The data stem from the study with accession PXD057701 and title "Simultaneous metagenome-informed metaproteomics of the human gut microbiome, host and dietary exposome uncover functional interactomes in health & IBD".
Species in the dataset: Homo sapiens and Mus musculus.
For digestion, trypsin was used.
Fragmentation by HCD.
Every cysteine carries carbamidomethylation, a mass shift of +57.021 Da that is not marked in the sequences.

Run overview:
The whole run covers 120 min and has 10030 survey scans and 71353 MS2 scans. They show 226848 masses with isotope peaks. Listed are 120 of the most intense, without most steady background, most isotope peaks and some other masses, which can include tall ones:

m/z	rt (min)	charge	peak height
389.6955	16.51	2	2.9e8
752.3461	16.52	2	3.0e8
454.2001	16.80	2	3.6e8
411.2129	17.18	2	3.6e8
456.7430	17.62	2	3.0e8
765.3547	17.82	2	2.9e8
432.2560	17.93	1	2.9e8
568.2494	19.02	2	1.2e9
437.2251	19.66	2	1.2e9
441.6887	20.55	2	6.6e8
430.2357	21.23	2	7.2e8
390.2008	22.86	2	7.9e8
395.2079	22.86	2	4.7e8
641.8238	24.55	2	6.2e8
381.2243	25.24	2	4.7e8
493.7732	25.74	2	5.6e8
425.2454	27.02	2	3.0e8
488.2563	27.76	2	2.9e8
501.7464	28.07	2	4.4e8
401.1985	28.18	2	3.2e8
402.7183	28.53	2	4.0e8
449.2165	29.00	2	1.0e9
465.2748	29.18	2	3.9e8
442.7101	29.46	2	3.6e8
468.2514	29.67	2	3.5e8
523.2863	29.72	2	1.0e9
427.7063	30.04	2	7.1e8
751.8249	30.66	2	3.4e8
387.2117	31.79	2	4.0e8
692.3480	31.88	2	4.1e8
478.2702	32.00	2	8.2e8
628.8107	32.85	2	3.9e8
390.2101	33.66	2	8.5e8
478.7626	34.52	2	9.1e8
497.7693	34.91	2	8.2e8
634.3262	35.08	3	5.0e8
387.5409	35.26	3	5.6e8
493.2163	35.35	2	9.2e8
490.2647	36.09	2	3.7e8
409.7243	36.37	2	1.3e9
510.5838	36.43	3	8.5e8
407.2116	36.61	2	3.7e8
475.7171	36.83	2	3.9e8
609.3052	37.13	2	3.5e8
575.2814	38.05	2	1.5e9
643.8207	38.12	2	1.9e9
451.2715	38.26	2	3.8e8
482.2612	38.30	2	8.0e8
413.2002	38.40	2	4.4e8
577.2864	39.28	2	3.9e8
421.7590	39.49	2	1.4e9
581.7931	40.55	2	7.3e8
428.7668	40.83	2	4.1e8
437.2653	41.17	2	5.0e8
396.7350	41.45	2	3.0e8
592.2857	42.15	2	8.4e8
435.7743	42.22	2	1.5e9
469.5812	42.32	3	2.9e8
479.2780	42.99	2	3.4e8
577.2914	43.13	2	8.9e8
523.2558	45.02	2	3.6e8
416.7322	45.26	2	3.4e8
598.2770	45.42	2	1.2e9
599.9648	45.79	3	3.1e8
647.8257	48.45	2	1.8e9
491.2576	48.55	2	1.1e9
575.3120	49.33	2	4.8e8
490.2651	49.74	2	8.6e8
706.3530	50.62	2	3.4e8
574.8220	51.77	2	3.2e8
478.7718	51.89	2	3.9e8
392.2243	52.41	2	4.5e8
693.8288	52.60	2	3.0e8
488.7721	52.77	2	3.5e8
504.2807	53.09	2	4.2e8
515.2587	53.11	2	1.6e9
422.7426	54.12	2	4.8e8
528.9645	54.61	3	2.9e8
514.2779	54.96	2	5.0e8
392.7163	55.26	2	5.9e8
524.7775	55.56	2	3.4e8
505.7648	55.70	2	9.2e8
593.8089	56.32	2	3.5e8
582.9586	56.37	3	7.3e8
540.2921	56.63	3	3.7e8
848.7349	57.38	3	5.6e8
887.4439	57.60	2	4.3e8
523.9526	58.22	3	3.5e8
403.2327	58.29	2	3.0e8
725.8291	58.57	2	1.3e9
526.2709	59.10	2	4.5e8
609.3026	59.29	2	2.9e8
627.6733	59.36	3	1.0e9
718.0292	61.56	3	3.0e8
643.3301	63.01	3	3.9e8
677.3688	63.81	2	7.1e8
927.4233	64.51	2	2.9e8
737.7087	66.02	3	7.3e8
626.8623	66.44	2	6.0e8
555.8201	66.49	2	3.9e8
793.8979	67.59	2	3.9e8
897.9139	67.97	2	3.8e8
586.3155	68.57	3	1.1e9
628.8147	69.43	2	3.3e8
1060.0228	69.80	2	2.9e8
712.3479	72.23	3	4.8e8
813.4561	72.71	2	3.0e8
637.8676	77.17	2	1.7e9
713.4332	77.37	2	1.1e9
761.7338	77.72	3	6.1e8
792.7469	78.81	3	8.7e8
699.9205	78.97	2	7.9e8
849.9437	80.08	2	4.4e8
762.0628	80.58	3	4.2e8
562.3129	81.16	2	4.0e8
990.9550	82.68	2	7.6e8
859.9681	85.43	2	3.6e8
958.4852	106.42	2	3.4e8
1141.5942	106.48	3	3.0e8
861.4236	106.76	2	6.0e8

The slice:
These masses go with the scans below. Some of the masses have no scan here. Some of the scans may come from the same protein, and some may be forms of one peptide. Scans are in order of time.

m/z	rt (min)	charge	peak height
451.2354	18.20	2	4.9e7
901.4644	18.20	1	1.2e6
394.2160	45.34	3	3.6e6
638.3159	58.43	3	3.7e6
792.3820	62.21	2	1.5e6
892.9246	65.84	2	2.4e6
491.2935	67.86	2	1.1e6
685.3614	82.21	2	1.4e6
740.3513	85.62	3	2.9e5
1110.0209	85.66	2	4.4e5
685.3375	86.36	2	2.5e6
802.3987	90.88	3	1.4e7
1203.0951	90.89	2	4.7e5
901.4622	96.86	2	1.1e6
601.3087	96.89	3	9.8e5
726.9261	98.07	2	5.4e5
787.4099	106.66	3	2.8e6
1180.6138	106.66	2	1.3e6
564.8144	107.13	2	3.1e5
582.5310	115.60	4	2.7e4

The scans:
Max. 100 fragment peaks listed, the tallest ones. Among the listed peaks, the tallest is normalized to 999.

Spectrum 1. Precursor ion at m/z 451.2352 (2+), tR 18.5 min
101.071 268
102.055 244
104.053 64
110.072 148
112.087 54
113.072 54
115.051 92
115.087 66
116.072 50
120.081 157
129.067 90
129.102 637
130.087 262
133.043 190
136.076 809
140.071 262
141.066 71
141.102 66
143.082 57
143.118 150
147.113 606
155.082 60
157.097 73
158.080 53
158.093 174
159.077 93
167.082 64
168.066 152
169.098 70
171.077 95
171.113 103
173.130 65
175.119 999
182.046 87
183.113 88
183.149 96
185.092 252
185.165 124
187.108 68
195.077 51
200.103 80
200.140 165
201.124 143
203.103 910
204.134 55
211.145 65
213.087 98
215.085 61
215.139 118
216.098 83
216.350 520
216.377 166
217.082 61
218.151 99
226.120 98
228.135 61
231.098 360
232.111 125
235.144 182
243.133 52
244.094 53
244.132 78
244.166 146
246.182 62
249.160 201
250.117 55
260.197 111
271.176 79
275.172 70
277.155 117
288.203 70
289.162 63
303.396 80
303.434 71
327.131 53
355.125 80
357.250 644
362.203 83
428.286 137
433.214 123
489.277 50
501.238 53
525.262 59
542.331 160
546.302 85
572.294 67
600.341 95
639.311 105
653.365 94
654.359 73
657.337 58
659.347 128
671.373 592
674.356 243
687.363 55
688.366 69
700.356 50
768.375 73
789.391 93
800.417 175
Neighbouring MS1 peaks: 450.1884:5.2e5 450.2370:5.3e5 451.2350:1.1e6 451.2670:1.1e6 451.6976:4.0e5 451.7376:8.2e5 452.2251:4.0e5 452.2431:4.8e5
Best match: TEENAPLK
Assignment confidence: 99%
Close rivals: -
From: Alpha-1-antitrypsin 1-1 (Serpina1a, P07758, Mus musculus) (or a close relative)
Peaks accounted for:
  102.055 immonium E
  129.102 y1-H2O
  130.087 y1-NH3
  147.113 y1
  203.103 a2
  213.087 b2-H2O
  231.098 b2
  260.197 y2
  357.250 y3
  428.286 y4
  542.331 y5
  653.365 y6-H2O
  671.373 y6
  800.417 y7

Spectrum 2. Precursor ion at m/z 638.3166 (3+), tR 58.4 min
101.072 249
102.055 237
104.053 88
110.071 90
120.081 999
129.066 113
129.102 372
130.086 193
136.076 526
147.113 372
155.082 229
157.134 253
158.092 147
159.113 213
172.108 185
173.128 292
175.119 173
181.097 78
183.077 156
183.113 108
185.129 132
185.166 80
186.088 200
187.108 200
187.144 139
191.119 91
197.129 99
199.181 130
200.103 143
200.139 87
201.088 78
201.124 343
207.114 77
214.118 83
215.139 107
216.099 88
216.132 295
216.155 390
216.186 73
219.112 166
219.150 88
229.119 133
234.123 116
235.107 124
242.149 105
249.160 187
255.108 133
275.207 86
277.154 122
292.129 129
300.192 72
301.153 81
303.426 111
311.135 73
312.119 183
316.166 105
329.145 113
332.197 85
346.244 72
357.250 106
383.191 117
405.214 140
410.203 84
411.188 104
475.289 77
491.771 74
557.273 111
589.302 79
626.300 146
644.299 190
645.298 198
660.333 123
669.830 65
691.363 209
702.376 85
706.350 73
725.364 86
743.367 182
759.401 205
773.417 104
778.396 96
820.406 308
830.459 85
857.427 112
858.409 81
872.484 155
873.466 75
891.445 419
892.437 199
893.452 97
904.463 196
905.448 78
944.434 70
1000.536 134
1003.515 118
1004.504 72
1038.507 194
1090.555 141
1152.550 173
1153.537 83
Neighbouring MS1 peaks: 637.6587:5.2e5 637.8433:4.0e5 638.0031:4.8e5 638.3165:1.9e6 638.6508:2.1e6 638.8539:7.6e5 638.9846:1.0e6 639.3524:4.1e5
Best match: QAEVFSVNFAESEEAKK
Assignment confidence: 99%
Close rivals: -
From: Alpha-1-antitrypsin 1-1 (Serpina1a, P07758, Mus musculus) (or a close relative)
Peaks accounted for:
  101.072 a1
  102.055 immonium E
  120.081 immonium F
  129.102 y1-H2O
  130.086 y1-NH3
  147.113 y1
  172.108 a2
  183.077 b2-NH3
  200.103 b2
  275.207 y2
  301.153 a3
  311.135 b3-H2O
  312.119 b3-NH3
  329.145 b3
  346.244 y3
  410.203 b4-H2O
  411.188 b4-NH3
  475.289 y4
  557.273 b5-H2O
  644.299 b6-H2O
  645.298 b6-NH3
  669.830 y12++
  691.363 y6
  743.367 y13++
  820.406 y7
  857.427 y15++
  858.409 b8-NH3
  891.445 y8
  1038.507 y9
  1152.550 y10

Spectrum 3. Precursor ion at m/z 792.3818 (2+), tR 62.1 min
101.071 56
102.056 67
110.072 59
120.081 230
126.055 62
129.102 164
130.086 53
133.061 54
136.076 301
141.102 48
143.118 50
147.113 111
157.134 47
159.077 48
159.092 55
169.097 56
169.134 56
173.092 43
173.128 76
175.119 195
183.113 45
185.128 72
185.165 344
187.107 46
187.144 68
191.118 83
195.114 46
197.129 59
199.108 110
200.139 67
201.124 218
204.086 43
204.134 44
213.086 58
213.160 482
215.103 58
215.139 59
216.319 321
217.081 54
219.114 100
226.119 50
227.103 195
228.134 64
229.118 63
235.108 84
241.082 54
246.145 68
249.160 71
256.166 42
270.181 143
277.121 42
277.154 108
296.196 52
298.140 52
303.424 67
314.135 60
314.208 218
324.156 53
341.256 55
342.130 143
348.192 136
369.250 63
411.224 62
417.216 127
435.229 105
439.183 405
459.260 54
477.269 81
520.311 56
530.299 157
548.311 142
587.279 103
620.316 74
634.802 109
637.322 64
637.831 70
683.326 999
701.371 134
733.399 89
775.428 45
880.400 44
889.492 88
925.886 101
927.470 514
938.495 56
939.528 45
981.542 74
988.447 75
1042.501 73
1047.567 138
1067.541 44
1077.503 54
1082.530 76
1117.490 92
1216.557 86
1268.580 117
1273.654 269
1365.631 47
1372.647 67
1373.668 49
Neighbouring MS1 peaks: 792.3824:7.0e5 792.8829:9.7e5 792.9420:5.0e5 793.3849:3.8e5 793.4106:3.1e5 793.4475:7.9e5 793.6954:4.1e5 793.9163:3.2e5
Best match: FAPPEDPEPWSGVR
Assignment confidence: 70%
Close rivals: -
From: Pyrethroid hydrolase Ces2a (Ces2a, Q8QZR3, Mus musculus), if the peptide is right
Peaks accounted for:
  102.056 immonium E
  120.081 immonium F
  159.092 immonium W
  175.119 y1
  191.118 a2
  219.114 b2
  324.156 internal PPE
  342.130 internal PED
  439.183 internal PPED
  634.802 y11++
  683.326 y12++
  701.371 y6
  927.470 y8
  1042.501 y9
  1268.580 y11
  1365.631 y12

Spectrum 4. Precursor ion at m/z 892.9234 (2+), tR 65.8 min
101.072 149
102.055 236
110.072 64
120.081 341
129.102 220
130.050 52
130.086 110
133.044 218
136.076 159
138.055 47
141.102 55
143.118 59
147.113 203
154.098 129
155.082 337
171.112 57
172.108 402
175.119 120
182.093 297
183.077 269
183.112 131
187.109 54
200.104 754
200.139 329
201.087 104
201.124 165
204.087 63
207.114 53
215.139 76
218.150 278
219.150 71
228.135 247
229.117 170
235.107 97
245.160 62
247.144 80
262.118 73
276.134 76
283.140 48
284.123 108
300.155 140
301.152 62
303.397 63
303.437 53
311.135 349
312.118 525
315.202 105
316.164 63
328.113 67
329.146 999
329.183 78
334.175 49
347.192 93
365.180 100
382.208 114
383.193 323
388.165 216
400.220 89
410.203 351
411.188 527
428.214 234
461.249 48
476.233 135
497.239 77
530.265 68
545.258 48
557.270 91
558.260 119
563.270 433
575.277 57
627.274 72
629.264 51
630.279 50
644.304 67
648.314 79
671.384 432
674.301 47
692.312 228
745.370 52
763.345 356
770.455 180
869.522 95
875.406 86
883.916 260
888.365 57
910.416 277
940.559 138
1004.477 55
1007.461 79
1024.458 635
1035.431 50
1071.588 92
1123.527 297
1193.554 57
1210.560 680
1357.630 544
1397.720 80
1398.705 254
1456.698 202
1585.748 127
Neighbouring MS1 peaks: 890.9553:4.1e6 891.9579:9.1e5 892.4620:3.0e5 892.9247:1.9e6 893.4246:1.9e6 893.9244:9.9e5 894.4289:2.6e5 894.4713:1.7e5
Compared with scan 2, the neutral mass is about 128.10 Da lighter. Shared peaks include scan 2's b2, b3 and y1. Moved by the same mass: scan 2's y3 to 218.150 (y2 here), y4 to 347.192 (y3 here), y6 to 563.270 (y5 here), y7 to 692.312 (y6 here), y8 to 763.345 (y7 here).
Best match: QAEVFSVNFAESEEAK
Assignment confidence: 99%
Close rivals: -
From: Alpha-1-antitrypsin 1-1 (Serpina1a, P07758, Mus musculus) (or a close relative)
Peaks accounted for:
  101.072 a1
  102.055 immonium E
  120.081 immonium F
  129.102 y1-H2O
  130.086 y1-NH3
  147.113 y1
  172.108 a2
  182.093 b2-H2O
  183.077 b2-NH3
  187.109 internal SV
  200.104 b2
  200.139 y2-H2O
  201.087 internal AE
  201.124 y2-NH3
  207.114 internal FS-CO
  218.150 y2
  219.150 internal VF-CO
  229.117 internal EV
  235.107 internal FS
  247.144 internal VF
  262.118 internal NF
  300.155 internal AEV
  301.152 a3
  311.135 b3-H2O
  312.118 b3-NH3
  316.164 internal VFS-H2O
  329.146 b3
  329.183 y3-H2O
  334.175 internal VFS
  347.192 y3
  400.220 a4
  410.203 b4-H2O
  411.188 b4-NH3
  428.214 b4
  476.233 y4
  545.258 y5-H2O
  557.270 b5-H2O
  558.260 b5-NH3
  563.270 y5
  575.277 b5
  644.304 b6-H2O
  674.301 y6-H2O
  692.312 y6
  763.345 y7
  883.916 p-H2O++
  910.416 y8
  1004.477 b9-H2O
  1024.458 y9
  1123.527 y10
  1210.560 y11
  1357.630 y12
  1456.698 y13
  1585.748 y14

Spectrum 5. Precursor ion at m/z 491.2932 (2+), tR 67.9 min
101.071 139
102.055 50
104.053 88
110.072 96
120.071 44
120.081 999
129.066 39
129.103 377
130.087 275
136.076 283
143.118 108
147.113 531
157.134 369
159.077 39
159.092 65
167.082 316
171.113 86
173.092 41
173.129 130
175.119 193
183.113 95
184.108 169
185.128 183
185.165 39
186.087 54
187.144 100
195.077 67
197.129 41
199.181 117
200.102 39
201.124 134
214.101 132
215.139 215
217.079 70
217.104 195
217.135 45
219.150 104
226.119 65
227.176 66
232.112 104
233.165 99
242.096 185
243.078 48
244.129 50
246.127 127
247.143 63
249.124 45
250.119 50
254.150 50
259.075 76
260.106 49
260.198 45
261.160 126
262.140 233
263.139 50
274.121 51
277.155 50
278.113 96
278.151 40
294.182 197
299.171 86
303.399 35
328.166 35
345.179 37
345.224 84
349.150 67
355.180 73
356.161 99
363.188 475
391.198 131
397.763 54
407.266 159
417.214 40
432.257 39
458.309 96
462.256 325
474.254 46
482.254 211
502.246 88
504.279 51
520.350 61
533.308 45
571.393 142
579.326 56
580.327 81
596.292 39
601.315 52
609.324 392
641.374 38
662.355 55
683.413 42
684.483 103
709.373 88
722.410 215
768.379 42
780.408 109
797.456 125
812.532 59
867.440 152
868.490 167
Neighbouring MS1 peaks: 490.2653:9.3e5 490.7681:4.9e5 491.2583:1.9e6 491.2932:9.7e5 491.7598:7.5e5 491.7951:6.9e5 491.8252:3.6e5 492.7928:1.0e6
Best match: LANYILFK
Assignment confidence: 99%
Close rivals: -
From: Alpha-1-antitrypsin 1-1 (Serpina1a, P07758, Mus musculus) (or a close relative)
Peaks accounted for:
  120.081 immonium F
  129.103 y1-H2O
  130.087 y1-NH3
  136.076 immonium Y
  147.113 y1
  157.134 a2
  185.128 b2
  277.155 y2-NH3
  294.182 y2
  299.171 b3
  349.150 internal ANY
  391.198 internal NYI
  407.266 y3
  504.279 internal NYIL
  520.350 y4
  683.413 y5
  797.456 y6
  868.490 y7

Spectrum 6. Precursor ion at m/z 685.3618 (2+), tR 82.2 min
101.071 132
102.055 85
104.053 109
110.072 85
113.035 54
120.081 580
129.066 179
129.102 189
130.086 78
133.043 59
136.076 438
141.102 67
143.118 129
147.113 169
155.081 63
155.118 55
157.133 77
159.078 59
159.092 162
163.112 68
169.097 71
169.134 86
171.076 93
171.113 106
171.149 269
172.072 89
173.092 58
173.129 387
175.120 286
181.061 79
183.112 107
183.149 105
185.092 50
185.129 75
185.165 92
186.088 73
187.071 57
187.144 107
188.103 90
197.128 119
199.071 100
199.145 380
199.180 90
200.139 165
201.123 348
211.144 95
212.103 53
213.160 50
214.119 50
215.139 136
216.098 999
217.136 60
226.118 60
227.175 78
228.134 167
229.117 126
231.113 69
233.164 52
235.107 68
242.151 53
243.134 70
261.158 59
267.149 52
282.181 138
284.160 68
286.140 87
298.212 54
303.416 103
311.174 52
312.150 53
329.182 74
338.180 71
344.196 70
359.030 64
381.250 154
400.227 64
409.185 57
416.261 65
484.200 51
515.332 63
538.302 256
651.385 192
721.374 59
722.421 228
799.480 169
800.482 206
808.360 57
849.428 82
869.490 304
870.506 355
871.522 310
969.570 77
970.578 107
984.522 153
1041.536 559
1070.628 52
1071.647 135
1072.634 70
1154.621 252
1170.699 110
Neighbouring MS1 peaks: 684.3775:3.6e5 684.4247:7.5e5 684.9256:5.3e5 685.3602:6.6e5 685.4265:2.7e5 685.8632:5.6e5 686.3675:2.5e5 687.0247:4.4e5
Best match: TNLGDFAISLYR
Assignment confidence: 99%
Close rivals: -
From: Alpha-1-antitrypsin 1-1 (Serpina1a, P07758, Mus musculus) (or a close relative)
Peaks accounted for:
  120.081 immonium F
  136.076 immonium Y
  175.120 y1
  188.103 a2
  199.071 b2-NH3
  216.098 b2
  286.140 internal LGD
  311.174 b3-H2O
  329.182 b3
  338.180 y2
  484.200 b5-NH3
  538.302 y4
  651.385 y5
  722.421 y6
  869.490 y7
  984.522 y8
  1041.536 y9
  1154.621 y10

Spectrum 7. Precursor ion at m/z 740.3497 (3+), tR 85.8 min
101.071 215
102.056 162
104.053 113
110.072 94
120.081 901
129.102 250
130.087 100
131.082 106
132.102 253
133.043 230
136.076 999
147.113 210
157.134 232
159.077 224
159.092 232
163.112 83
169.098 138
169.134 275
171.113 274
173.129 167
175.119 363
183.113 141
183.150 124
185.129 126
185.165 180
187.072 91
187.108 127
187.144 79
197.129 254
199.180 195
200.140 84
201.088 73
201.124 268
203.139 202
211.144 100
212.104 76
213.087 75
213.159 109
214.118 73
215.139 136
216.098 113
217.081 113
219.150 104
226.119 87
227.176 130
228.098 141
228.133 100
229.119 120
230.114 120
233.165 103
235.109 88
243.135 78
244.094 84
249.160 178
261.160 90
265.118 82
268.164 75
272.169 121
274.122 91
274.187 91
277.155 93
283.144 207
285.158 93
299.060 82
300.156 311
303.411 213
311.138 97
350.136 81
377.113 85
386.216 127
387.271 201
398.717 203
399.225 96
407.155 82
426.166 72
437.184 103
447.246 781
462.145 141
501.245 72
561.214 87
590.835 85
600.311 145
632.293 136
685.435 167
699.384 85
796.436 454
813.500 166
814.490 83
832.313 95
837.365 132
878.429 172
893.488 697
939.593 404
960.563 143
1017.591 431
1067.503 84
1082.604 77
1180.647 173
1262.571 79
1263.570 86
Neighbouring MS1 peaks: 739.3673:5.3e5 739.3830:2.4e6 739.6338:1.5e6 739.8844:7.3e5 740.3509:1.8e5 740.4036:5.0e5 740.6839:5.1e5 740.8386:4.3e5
Best match: YLCWDVLCTDPPVVDNPR
Assignment confidence: 99%
Close rivals: -
From: Lysosomal alpha-mannosidase (Man2b1, O09159, Mus musculus)
Peaks accounted for:
  133.043 immonium C(cam)
  136.076 immonium Y
  159.092 immonium W
  175.119 y1
  249.160 a2
  272.169 y2
  277.155 b2
  377.113 internal CTD
  386.216 y3
  398.717 y7++
  437.184 b3
  447.246 y8++
  462.145 internal CWD
  501.245 y4
  561.214 internal CWDV
  600.311 y5
  699.384 y6
  796.436 y7
  837.365 b6
  893.488 y8

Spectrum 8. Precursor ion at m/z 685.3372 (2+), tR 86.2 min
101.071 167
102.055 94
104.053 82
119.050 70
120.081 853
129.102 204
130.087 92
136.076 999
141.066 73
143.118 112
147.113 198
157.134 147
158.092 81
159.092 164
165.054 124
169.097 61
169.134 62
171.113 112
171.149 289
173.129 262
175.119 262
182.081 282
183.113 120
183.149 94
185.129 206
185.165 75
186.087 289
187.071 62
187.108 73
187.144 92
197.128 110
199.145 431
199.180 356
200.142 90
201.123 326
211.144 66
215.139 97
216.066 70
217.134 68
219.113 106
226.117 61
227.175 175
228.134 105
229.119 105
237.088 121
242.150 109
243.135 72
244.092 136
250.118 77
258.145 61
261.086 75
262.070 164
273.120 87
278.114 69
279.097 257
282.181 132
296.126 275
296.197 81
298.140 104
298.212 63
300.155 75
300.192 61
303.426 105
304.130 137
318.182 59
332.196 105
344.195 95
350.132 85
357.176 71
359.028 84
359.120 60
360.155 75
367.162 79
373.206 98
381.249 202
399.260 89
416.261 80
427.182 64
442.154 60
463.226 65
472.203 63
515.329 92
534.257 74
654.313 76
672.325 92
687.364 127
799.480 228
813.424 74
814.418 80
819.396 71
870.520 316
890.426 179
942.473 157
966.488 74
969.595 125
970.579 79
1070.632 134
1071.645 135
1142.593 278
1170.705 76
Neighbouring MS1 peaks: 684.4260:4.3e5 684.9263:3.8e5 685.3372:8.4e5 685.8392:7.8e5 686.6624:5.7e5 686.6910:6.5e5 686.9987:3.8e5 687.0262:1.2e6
Best match: LDQDTVFALANY
Assignment confidence: 99%
Close rivals: -
From: Alpha-1-antitrypsin 1-1 (Serpina1a, P07758, Mus musculus) (or a close relative)
Peaks accounted for:
  101.071 immonium Q
  120.081 immonium F
  136.076 immonium Y
  182.081 y1
  201.123 a2
  229.119 b2
  278.114 y2-H2O
  279.097 y2-NH3
  296.126 y2
  318.182 internal VFA
  332.196 internal FAL
  350.132 y3-NH3
  357.176 b3
  359.120 internal DQD
  367.162 y3
  463.226 y4-NH3
  472.203 b4
  534.257 y5-NH3
  654.313 b6-H2O
  672.325 b6
  819.396 b7
  890.426 b8

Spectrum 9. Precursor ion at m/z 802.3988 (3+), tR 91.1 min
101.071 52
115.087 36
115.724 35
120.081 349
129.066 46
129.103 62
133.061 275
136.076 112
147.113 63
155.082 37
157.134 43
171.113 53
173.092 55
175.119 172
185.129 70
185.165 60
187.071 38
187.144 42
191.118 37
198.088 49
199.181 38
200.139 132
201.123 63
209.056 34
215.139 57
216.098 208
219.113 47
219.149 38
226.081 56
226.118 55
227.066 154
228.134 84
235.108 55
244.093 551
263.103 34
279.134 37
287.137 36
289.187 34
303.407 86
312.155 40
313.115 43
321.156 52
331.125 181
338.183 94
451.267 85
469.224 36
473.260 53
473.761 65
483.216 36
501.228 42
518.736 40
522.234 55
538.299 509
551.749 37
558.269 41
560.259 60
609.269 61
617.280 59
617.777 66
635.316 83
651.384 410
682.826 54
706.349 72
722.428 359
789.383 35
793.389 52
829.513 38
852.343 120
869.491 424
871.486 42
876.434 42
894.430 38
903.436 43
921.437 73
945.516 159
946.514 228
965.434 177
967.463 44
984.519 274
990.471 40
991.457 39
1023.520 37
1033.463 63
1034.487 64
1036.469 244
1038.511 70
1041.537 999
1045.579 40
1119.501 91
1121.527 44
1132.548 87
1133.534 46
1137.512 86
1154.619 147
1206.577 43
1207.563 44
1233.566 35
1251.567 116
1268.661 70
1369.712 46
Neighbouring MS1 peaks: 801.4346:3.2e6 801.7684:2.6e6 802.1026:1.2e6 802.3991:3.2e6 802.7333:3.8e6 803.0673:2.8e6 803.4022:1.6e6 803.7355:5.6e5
Compared with scan 6, the neutral mass is about 1035.47 Da heavier. The peaks in common include scan 6's y2, y4, y5, y6, y7, y8, y9 and y10. Shifted by that mass: that scan's b2 to 1251.567 (b12 here).
Best match: DQSPASHEIATNLGDFAISLYR
Assignment confidence: 99%
Close rivals: -
From: Alpha-1-antitrypsin 1-1 (Serpina1a, P07758, Mus musculus) (or a close relative)
Peaks accounted for:
  101.071 immonium Q
  120.081 immonium F
  136.076 immonium Y
  155.082 internal AT-H2O
  157.134 internal IA-CO
  171.113 internal LG
  173.092 internal AT
  175.119 y1
  185.129 internal IA
  191.118 internal FA-CO
  200.139 internal NL-CO
  201.123 internal IS
  216.098 a2
  219.113 internal FA
  226.081 b2-H2O
  227.066 b2-NH3
  228.134 internal NL
  235.108 internal DF-CO
  244.093 b2
  263.103 internal DF
  287.137 internal ATN
  313.115 b3-H2O
  321.156 y2-NH3
  331.125 b3
  338.183 y2
  451.267 y3
  483.216 b9++
  518.736 b10++
  522.234 internal PASHE
  538.299 y4
  560.259 b11-H2O++
  617.280 b12-H2O++
  617.777 b12-NH3++
  635.316 internal PASHEI
  651.384 y5
  682.826 b13++
  722.428 y6
  852.343 b8
  869.491 y7
  965.434 b9
  984.519 y8
  1023.520 y9-H2O
  1036.469 b10
  1041.537 y9
  1119.501 b11-H2O
  1137.512 b11
  1154.619 y10
  1233.566 b12-H2O
  1251.567 b12
  1268.661 y11
  1369.712 y12

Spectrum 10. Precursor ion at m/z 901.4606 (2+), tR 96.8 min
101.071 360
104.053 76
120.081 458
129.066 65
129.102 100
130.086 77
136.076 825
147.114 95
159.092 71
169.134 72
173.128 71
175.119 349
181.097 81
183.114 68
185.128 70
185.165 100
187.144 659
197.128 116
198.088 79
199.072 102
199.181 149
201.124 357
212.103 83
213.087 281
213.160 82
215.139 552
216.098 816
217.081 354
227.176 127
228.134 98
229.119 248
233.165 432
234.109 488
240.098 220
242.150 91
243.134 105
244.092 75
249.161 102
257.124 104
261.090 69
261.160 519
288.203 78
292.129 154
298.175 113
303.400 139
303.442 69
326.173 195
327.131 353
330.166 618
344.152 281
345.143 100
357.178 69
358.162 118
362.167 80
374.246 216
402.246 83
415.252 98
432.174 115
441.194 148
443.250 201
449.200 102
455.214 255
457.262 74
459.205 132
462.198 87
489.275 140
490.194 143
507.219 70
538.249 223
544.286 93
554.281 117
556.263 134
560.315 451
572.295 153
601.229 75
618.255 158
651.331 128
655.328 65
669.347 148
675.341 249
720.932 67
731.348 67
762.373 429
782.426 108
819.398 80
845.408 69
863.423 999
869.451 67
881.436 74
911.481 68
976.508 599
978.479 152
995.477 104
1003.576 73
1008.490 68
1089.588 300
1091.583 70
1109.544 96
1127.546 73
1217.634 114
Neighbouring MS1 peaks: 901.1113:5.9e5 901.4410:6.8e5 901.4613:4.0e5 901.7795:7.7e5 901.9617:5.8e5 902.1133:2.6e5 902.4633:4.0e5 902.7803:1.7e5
Best match: TIDIEPDIETLLSQQS
Assignment confidence: 95%
Close rivals: -
From: Glutathione peroxidase 1 (Gpx1, P11352, Mus musculus)
Peaks accounted for:
  101.071 immonium Q
  187.144 a2
  197.128 b2-H2O
  215.139 b2
  216.098 y2-H2O
  217.081 y2-NH3
  234.109 y2
  326.173 internal PDI
  330.166 b3
  345.143 y3-NH3
  358.162 internal DIE
  362.167 y3
  415.252 a4
  432.174 y4-NH3
  443.250 b4
  449.200 y4
  455.214 internal DIEP
  554.281 b5-H2O
  556.263 internal PDIET
  572.295 b5
  651.331 b6-H2O
  669.347 b6
  1008.490 b9-H2O
  1109.544 b10-H2O
  1127.546 b10

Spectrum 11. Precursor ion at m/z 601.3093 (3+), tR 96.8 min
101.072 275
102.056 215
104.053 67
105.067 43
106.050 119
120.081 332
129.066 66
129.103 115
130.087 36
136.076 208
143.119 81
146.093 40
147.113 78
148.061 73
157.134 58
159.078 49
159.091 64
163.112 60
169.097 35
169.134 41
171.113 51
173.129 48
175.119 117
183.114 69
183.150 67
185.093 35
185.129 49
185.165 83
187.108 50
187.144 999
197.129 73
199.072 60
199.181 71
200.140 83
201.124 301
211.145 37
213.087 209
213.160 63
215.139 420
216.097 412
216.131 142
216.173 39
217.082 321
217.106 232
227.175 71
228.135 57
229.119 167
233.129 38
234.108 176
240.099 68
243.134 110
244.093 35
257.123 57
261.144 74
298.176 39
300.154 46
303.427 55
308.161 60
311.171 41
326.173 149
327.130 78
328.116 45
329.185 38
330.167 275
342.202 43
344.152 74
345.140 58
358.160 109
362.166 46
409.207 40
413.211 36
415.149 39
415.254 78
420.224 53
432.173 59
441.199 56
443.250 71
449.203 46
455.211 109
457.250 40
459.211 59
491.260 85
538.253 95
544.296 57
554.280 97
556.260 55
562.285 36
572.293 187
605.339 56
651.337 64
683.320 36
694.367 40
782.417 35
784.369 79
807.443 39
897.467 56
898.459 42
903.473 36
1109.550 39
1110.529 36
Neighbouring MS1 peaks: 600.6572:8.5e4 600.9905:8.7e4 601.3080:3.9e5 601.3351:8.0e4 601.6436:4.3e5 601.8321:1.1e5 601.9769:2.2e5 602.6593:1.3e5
Same neutral mass as scan 10, in a different charge state and at about the same time. The peaks in common include scan 10's b2, b3, b4, b5, y2, y3 and y4.
Best match: TIDIEPDIETLLSQQS
Assignment confidence: 99%
Close rivals: -
From: Glutathione peroxidase 1 (Gpx1, P11352, Mus musculus)
Peaks accounted for:
  101.072 immonium Q
  102.056 immonium E
  106.050 y1
  187.144 a2
  197.129 b2-H2O
  215.139 b2
  216.097 y2-H2O
  217.082 y2-NH3
  234.108 y2
  311.171 internal LSQ-H2O
  326.173 internal PDI
  329.185 internal LSQ
  330.167 b3
  342.202 internal IDI
  344.152 y3-H2O
  345.140 y3-NH3
  358.160 internal DIE
  362.166 y3
  415.254 a4
  432.173 y4-NH3
  443.250 b4
  449.203 y4
  455.211 internal DIEP
  459.211 internal DIET
  544.296 a5
  554.280 b5-H2O
  556.260 internal PDIET
  562.285 y5
  572.293 b5
  651.337 b6-H2O
  784.369 b7
  897.467 b8
  1109.550 b10-H2O

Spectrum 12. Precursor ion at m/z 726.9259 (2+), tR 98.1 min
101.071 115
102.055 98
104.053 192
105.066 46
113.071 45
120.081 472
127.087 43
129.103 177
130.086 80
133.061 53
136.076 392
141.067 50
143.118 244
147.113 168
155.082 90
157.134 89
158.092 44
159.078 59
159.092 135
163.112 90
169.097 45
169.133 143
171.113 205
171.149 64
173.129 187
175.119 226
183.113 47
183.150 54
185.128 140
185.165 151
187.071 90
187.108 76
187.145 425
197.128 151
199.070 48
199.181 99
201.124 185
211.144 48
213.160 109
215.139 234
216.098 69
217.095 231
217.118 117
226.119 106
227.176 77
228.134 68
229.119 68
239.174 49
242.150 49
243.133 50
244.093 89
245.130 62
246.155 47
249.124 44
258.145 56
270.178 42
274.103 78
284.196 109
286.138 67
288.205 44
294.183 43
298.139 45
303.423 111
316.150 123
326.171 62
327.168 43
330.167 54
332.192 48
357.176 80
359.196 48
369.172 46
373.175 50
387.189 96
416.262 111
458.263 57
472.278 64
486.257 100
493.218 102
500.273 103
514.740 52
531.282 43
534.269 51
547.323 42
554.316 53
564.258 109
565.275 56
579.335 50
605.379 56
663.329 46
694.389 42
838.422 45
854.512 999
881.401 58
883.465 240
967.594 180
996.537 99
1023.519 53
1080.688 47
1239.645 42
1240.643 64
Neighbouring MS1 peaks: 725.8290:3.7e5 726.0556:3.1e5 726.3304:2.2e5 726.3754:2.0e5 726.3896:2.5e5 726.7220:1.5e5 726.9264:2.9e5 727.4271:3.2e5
Best match: unidentified

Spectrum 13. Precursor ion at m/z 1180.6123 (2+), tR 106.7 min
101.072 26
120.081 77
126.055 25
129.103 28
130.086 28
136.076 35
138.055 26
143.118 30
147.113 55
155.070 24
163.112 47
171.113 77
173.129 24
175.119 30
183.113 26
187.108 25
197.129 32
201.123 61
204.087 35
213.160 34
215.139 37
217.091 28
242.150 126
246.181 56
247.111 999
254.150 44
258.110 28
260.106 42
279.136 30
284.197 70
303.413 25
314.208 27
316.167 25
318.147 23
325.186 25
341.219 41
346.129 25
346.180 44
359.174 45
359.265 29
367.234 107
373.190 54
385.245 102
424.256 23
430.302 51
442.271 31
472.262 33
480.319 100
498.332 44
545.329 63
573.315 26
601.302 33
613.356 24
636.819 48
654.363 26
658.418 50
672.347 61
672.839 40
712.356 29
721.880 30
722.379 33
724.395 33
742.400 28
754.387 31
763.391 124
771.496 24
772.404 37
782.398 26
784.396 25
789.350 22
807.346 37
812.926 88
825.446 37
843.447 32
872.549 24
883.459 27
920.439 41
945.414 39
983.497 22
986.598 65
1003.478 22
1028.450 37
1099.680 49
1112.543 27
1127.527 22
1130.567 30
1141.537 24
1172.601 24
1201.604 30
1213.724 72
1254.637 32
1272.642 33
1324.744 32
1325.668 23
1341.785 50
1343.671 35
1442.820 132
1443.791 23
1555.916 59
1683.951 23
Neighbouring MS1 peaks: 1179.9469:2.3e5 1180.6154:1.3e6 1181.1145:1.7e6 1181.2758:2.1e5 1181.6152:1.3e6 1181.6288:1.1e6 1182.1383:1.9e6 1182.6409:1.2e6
Best match: AVLTIDETGTEAAAVTVLQMVPM
Assignment confidence: 99%
Close rivals: -
From: Alpha-1-antitrypsin 1-1 (Serpina1a, P07758, Mus musculus)
Peaks accounted for:
  101.072 immonium Q
  143.118 a2
  171.113 b2
  242.150 internal AAV
  247.111 y2
  284.197 b3
  314.208 internal VLT
  341.219 internal VLQ
  346.180 y3
  359.174 internal QMV
  367.234 b4-H2O
  373.190 internal LQM
  385.245 b4
  472.262 internal VLQM
  480.319 b5-H2O
  498.332 b5
  613.356 b6
  724.395 b7-H2O
  742.400 b7
  843.447 b8
  1112.543 b11-H2O
  1130.567 b11
  1201.604 b12
  1272.642 b13
  1325.668 b14-H2O
  1343.671 b14

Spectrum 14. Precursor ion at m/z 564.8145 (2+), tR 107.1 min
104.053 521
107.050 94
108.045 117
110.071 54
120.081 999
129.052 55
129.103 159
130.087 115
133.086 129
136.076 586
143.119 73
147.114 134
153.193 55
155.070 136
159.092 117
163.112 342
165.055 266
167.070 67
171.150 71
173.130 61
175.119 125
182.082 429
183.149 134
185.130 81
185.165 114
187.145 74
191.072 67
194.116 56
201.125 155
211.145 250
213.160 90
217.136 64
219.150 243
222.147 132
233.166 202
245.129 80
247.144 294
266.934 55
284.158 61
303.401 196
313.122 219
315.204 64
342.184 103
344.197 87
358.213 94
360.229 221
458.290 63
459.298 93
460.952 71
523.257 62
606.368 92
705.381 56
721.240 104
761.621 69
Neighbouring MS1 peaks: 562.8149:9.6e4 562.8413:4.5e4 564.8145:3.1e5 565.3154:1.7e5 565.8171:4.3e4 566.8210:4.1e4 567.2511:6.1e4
Best match: FVLVFPLMY
Assignment confidence: 99%
Close rivals: -
From: Succinate dehydrogenase cytochrome b560 subunit, mitochondrial (Sdhc, Q9CZB0, Mus musculus)
Peaks accounted for:
  104.053 immonium M
  120.081 immonium F
  136.076 immonium Y
  182.082 y1
  183.149 internal PL-CO
  185.165 internal VL-CO
  211.145 internal PL
  213.160 internal VL
  219.150 a2
  245.129 internal FP
  247.144 b2
  313.122 y2
  342.184 internal PLM
  344.197 internal VFP
  358.213 internal FPL
  360.229 b3
  459.298 b4
  523.257 y4
  606.368 b5

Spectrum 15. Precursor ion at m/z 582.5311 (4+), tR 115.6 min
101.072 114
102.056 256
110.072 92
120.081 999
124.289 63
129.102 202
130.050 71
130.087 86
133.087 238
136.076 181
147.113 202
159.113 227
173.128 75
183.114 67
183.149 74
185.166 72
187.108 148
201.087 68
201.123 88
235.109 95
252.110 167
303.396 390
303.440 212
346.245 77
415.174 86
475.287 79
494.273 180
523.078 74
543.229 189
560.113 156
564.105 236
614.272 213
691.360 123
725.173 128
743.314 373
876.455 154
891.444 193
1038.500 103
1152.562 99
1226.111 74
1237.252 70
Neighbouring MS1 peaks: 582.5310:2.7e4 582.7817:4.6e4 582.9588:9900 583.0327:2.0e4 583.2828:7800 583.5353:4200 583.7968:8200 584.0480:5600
Against scan 2, this peptide measures about 414.17 Da heavier. Shared peaks include scan 2's y1, y3, y4, y6, y8, y9 and y10. Shifted by that mass: scan 2's b2 to 614.272 (b5 here), b3 to 743.314 (b6 here).
Best match: NHYQAEVFSVNFAESEEAKK
Assignment confidence: 99%
Close rivals: -
From: Alpha-1-antitrypsin 1-1 (Serpina1a, P07758, Mus musculus) (or a close relative)
Peaks accounted for:
  101.072 immonium Q
  102.056 immonium E
  110.072 immonium H
  120.081 immonium F
  129.102 y1-H2O
  130.087 y1-NH3
  136.076 immonium Y
  147.113 y1
  159.113 internal SV-CO
  187.108 internal SV
  201.087 internal AE
  235.109 internal FS
  252.110 b2
  346.245 y3
  415.174 b3
  475.287 y4
  543.229 b4
  614.272 b5
  691.360 y6
  743.314 b6
  891.444 y8
  1038.500 y9
  1152.562 y10

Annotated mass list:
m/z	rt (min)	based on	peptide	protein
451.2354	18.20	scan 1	TEENAPLK	Serpina1a (or a close relative)
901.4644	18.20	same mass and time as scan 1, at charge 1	TEENAPLK	Serpina1a (or a close relative)
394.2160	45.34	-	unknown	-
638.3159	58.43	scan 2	QAEVFSVNFAESEEAKK	Serpina1a (or a close relative)
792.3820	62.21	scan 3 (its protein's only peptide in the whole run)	FAPPEDPEPWSGVR (uncertain)	Ces2a, if the peptide is right (rests on one peptide)
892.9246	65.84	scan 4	QAEVFSVNFAESEEAK	Serpina1a (or a close relative)
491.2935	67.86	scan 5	LANYILFK	Serpina1a (or a close relative)
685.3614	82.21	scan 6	TNLGDFAISLYR	Serpina1a (or a close relative)
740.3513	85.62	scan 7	YLCWDVLCTDPPVVDNPR	Man2b1
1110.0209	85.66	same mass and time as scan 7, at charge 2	YLCWDVLCTDPPVVDNPR	Man2b1
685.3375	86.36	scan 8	LDQDTVFALANY	Serpina1a (or a close relative)
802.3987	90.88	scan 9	DQSPASHEIATNLGDFAISLYR	Serpina1a (or a close relative)
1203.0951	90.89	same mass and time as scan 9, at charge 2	DQSPASHEIATNLGDFAISLYR	Serpina1a (or a close relative)
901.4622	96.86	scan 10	TIDIEPDIETLLSQQS	Gpx1
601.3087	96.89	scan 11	TIDIEPDIETLLSQQS	Gpx1
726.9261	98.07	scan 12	unknown	-
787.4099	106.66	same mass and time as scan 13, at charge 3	AVLTIDETGTEAAAVTVLQMVPM	Serpina1a
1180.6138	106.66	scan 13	AVLTIDETGTEAAAVTVLQMVPM	Serpina1a
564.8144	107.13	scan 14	FVLVFPLMY	Sdhc
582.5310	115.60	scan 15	NHYQAEVFSVNFAESEEAKK	Serpina1a (or a close relative)

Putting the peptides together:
- Scans 1, 2, 4, 5, 6, 8, 9, 13 and 15: 9 peptides of Alpha-1-antitrypsin 1-1 (Serpina1a, P07758, Mus musculus). These scans cover residues 36-57, 154-173, 194-209, 340-347 and 355-377 of its 413 residues. 8 of the peptides could also come from a close relative.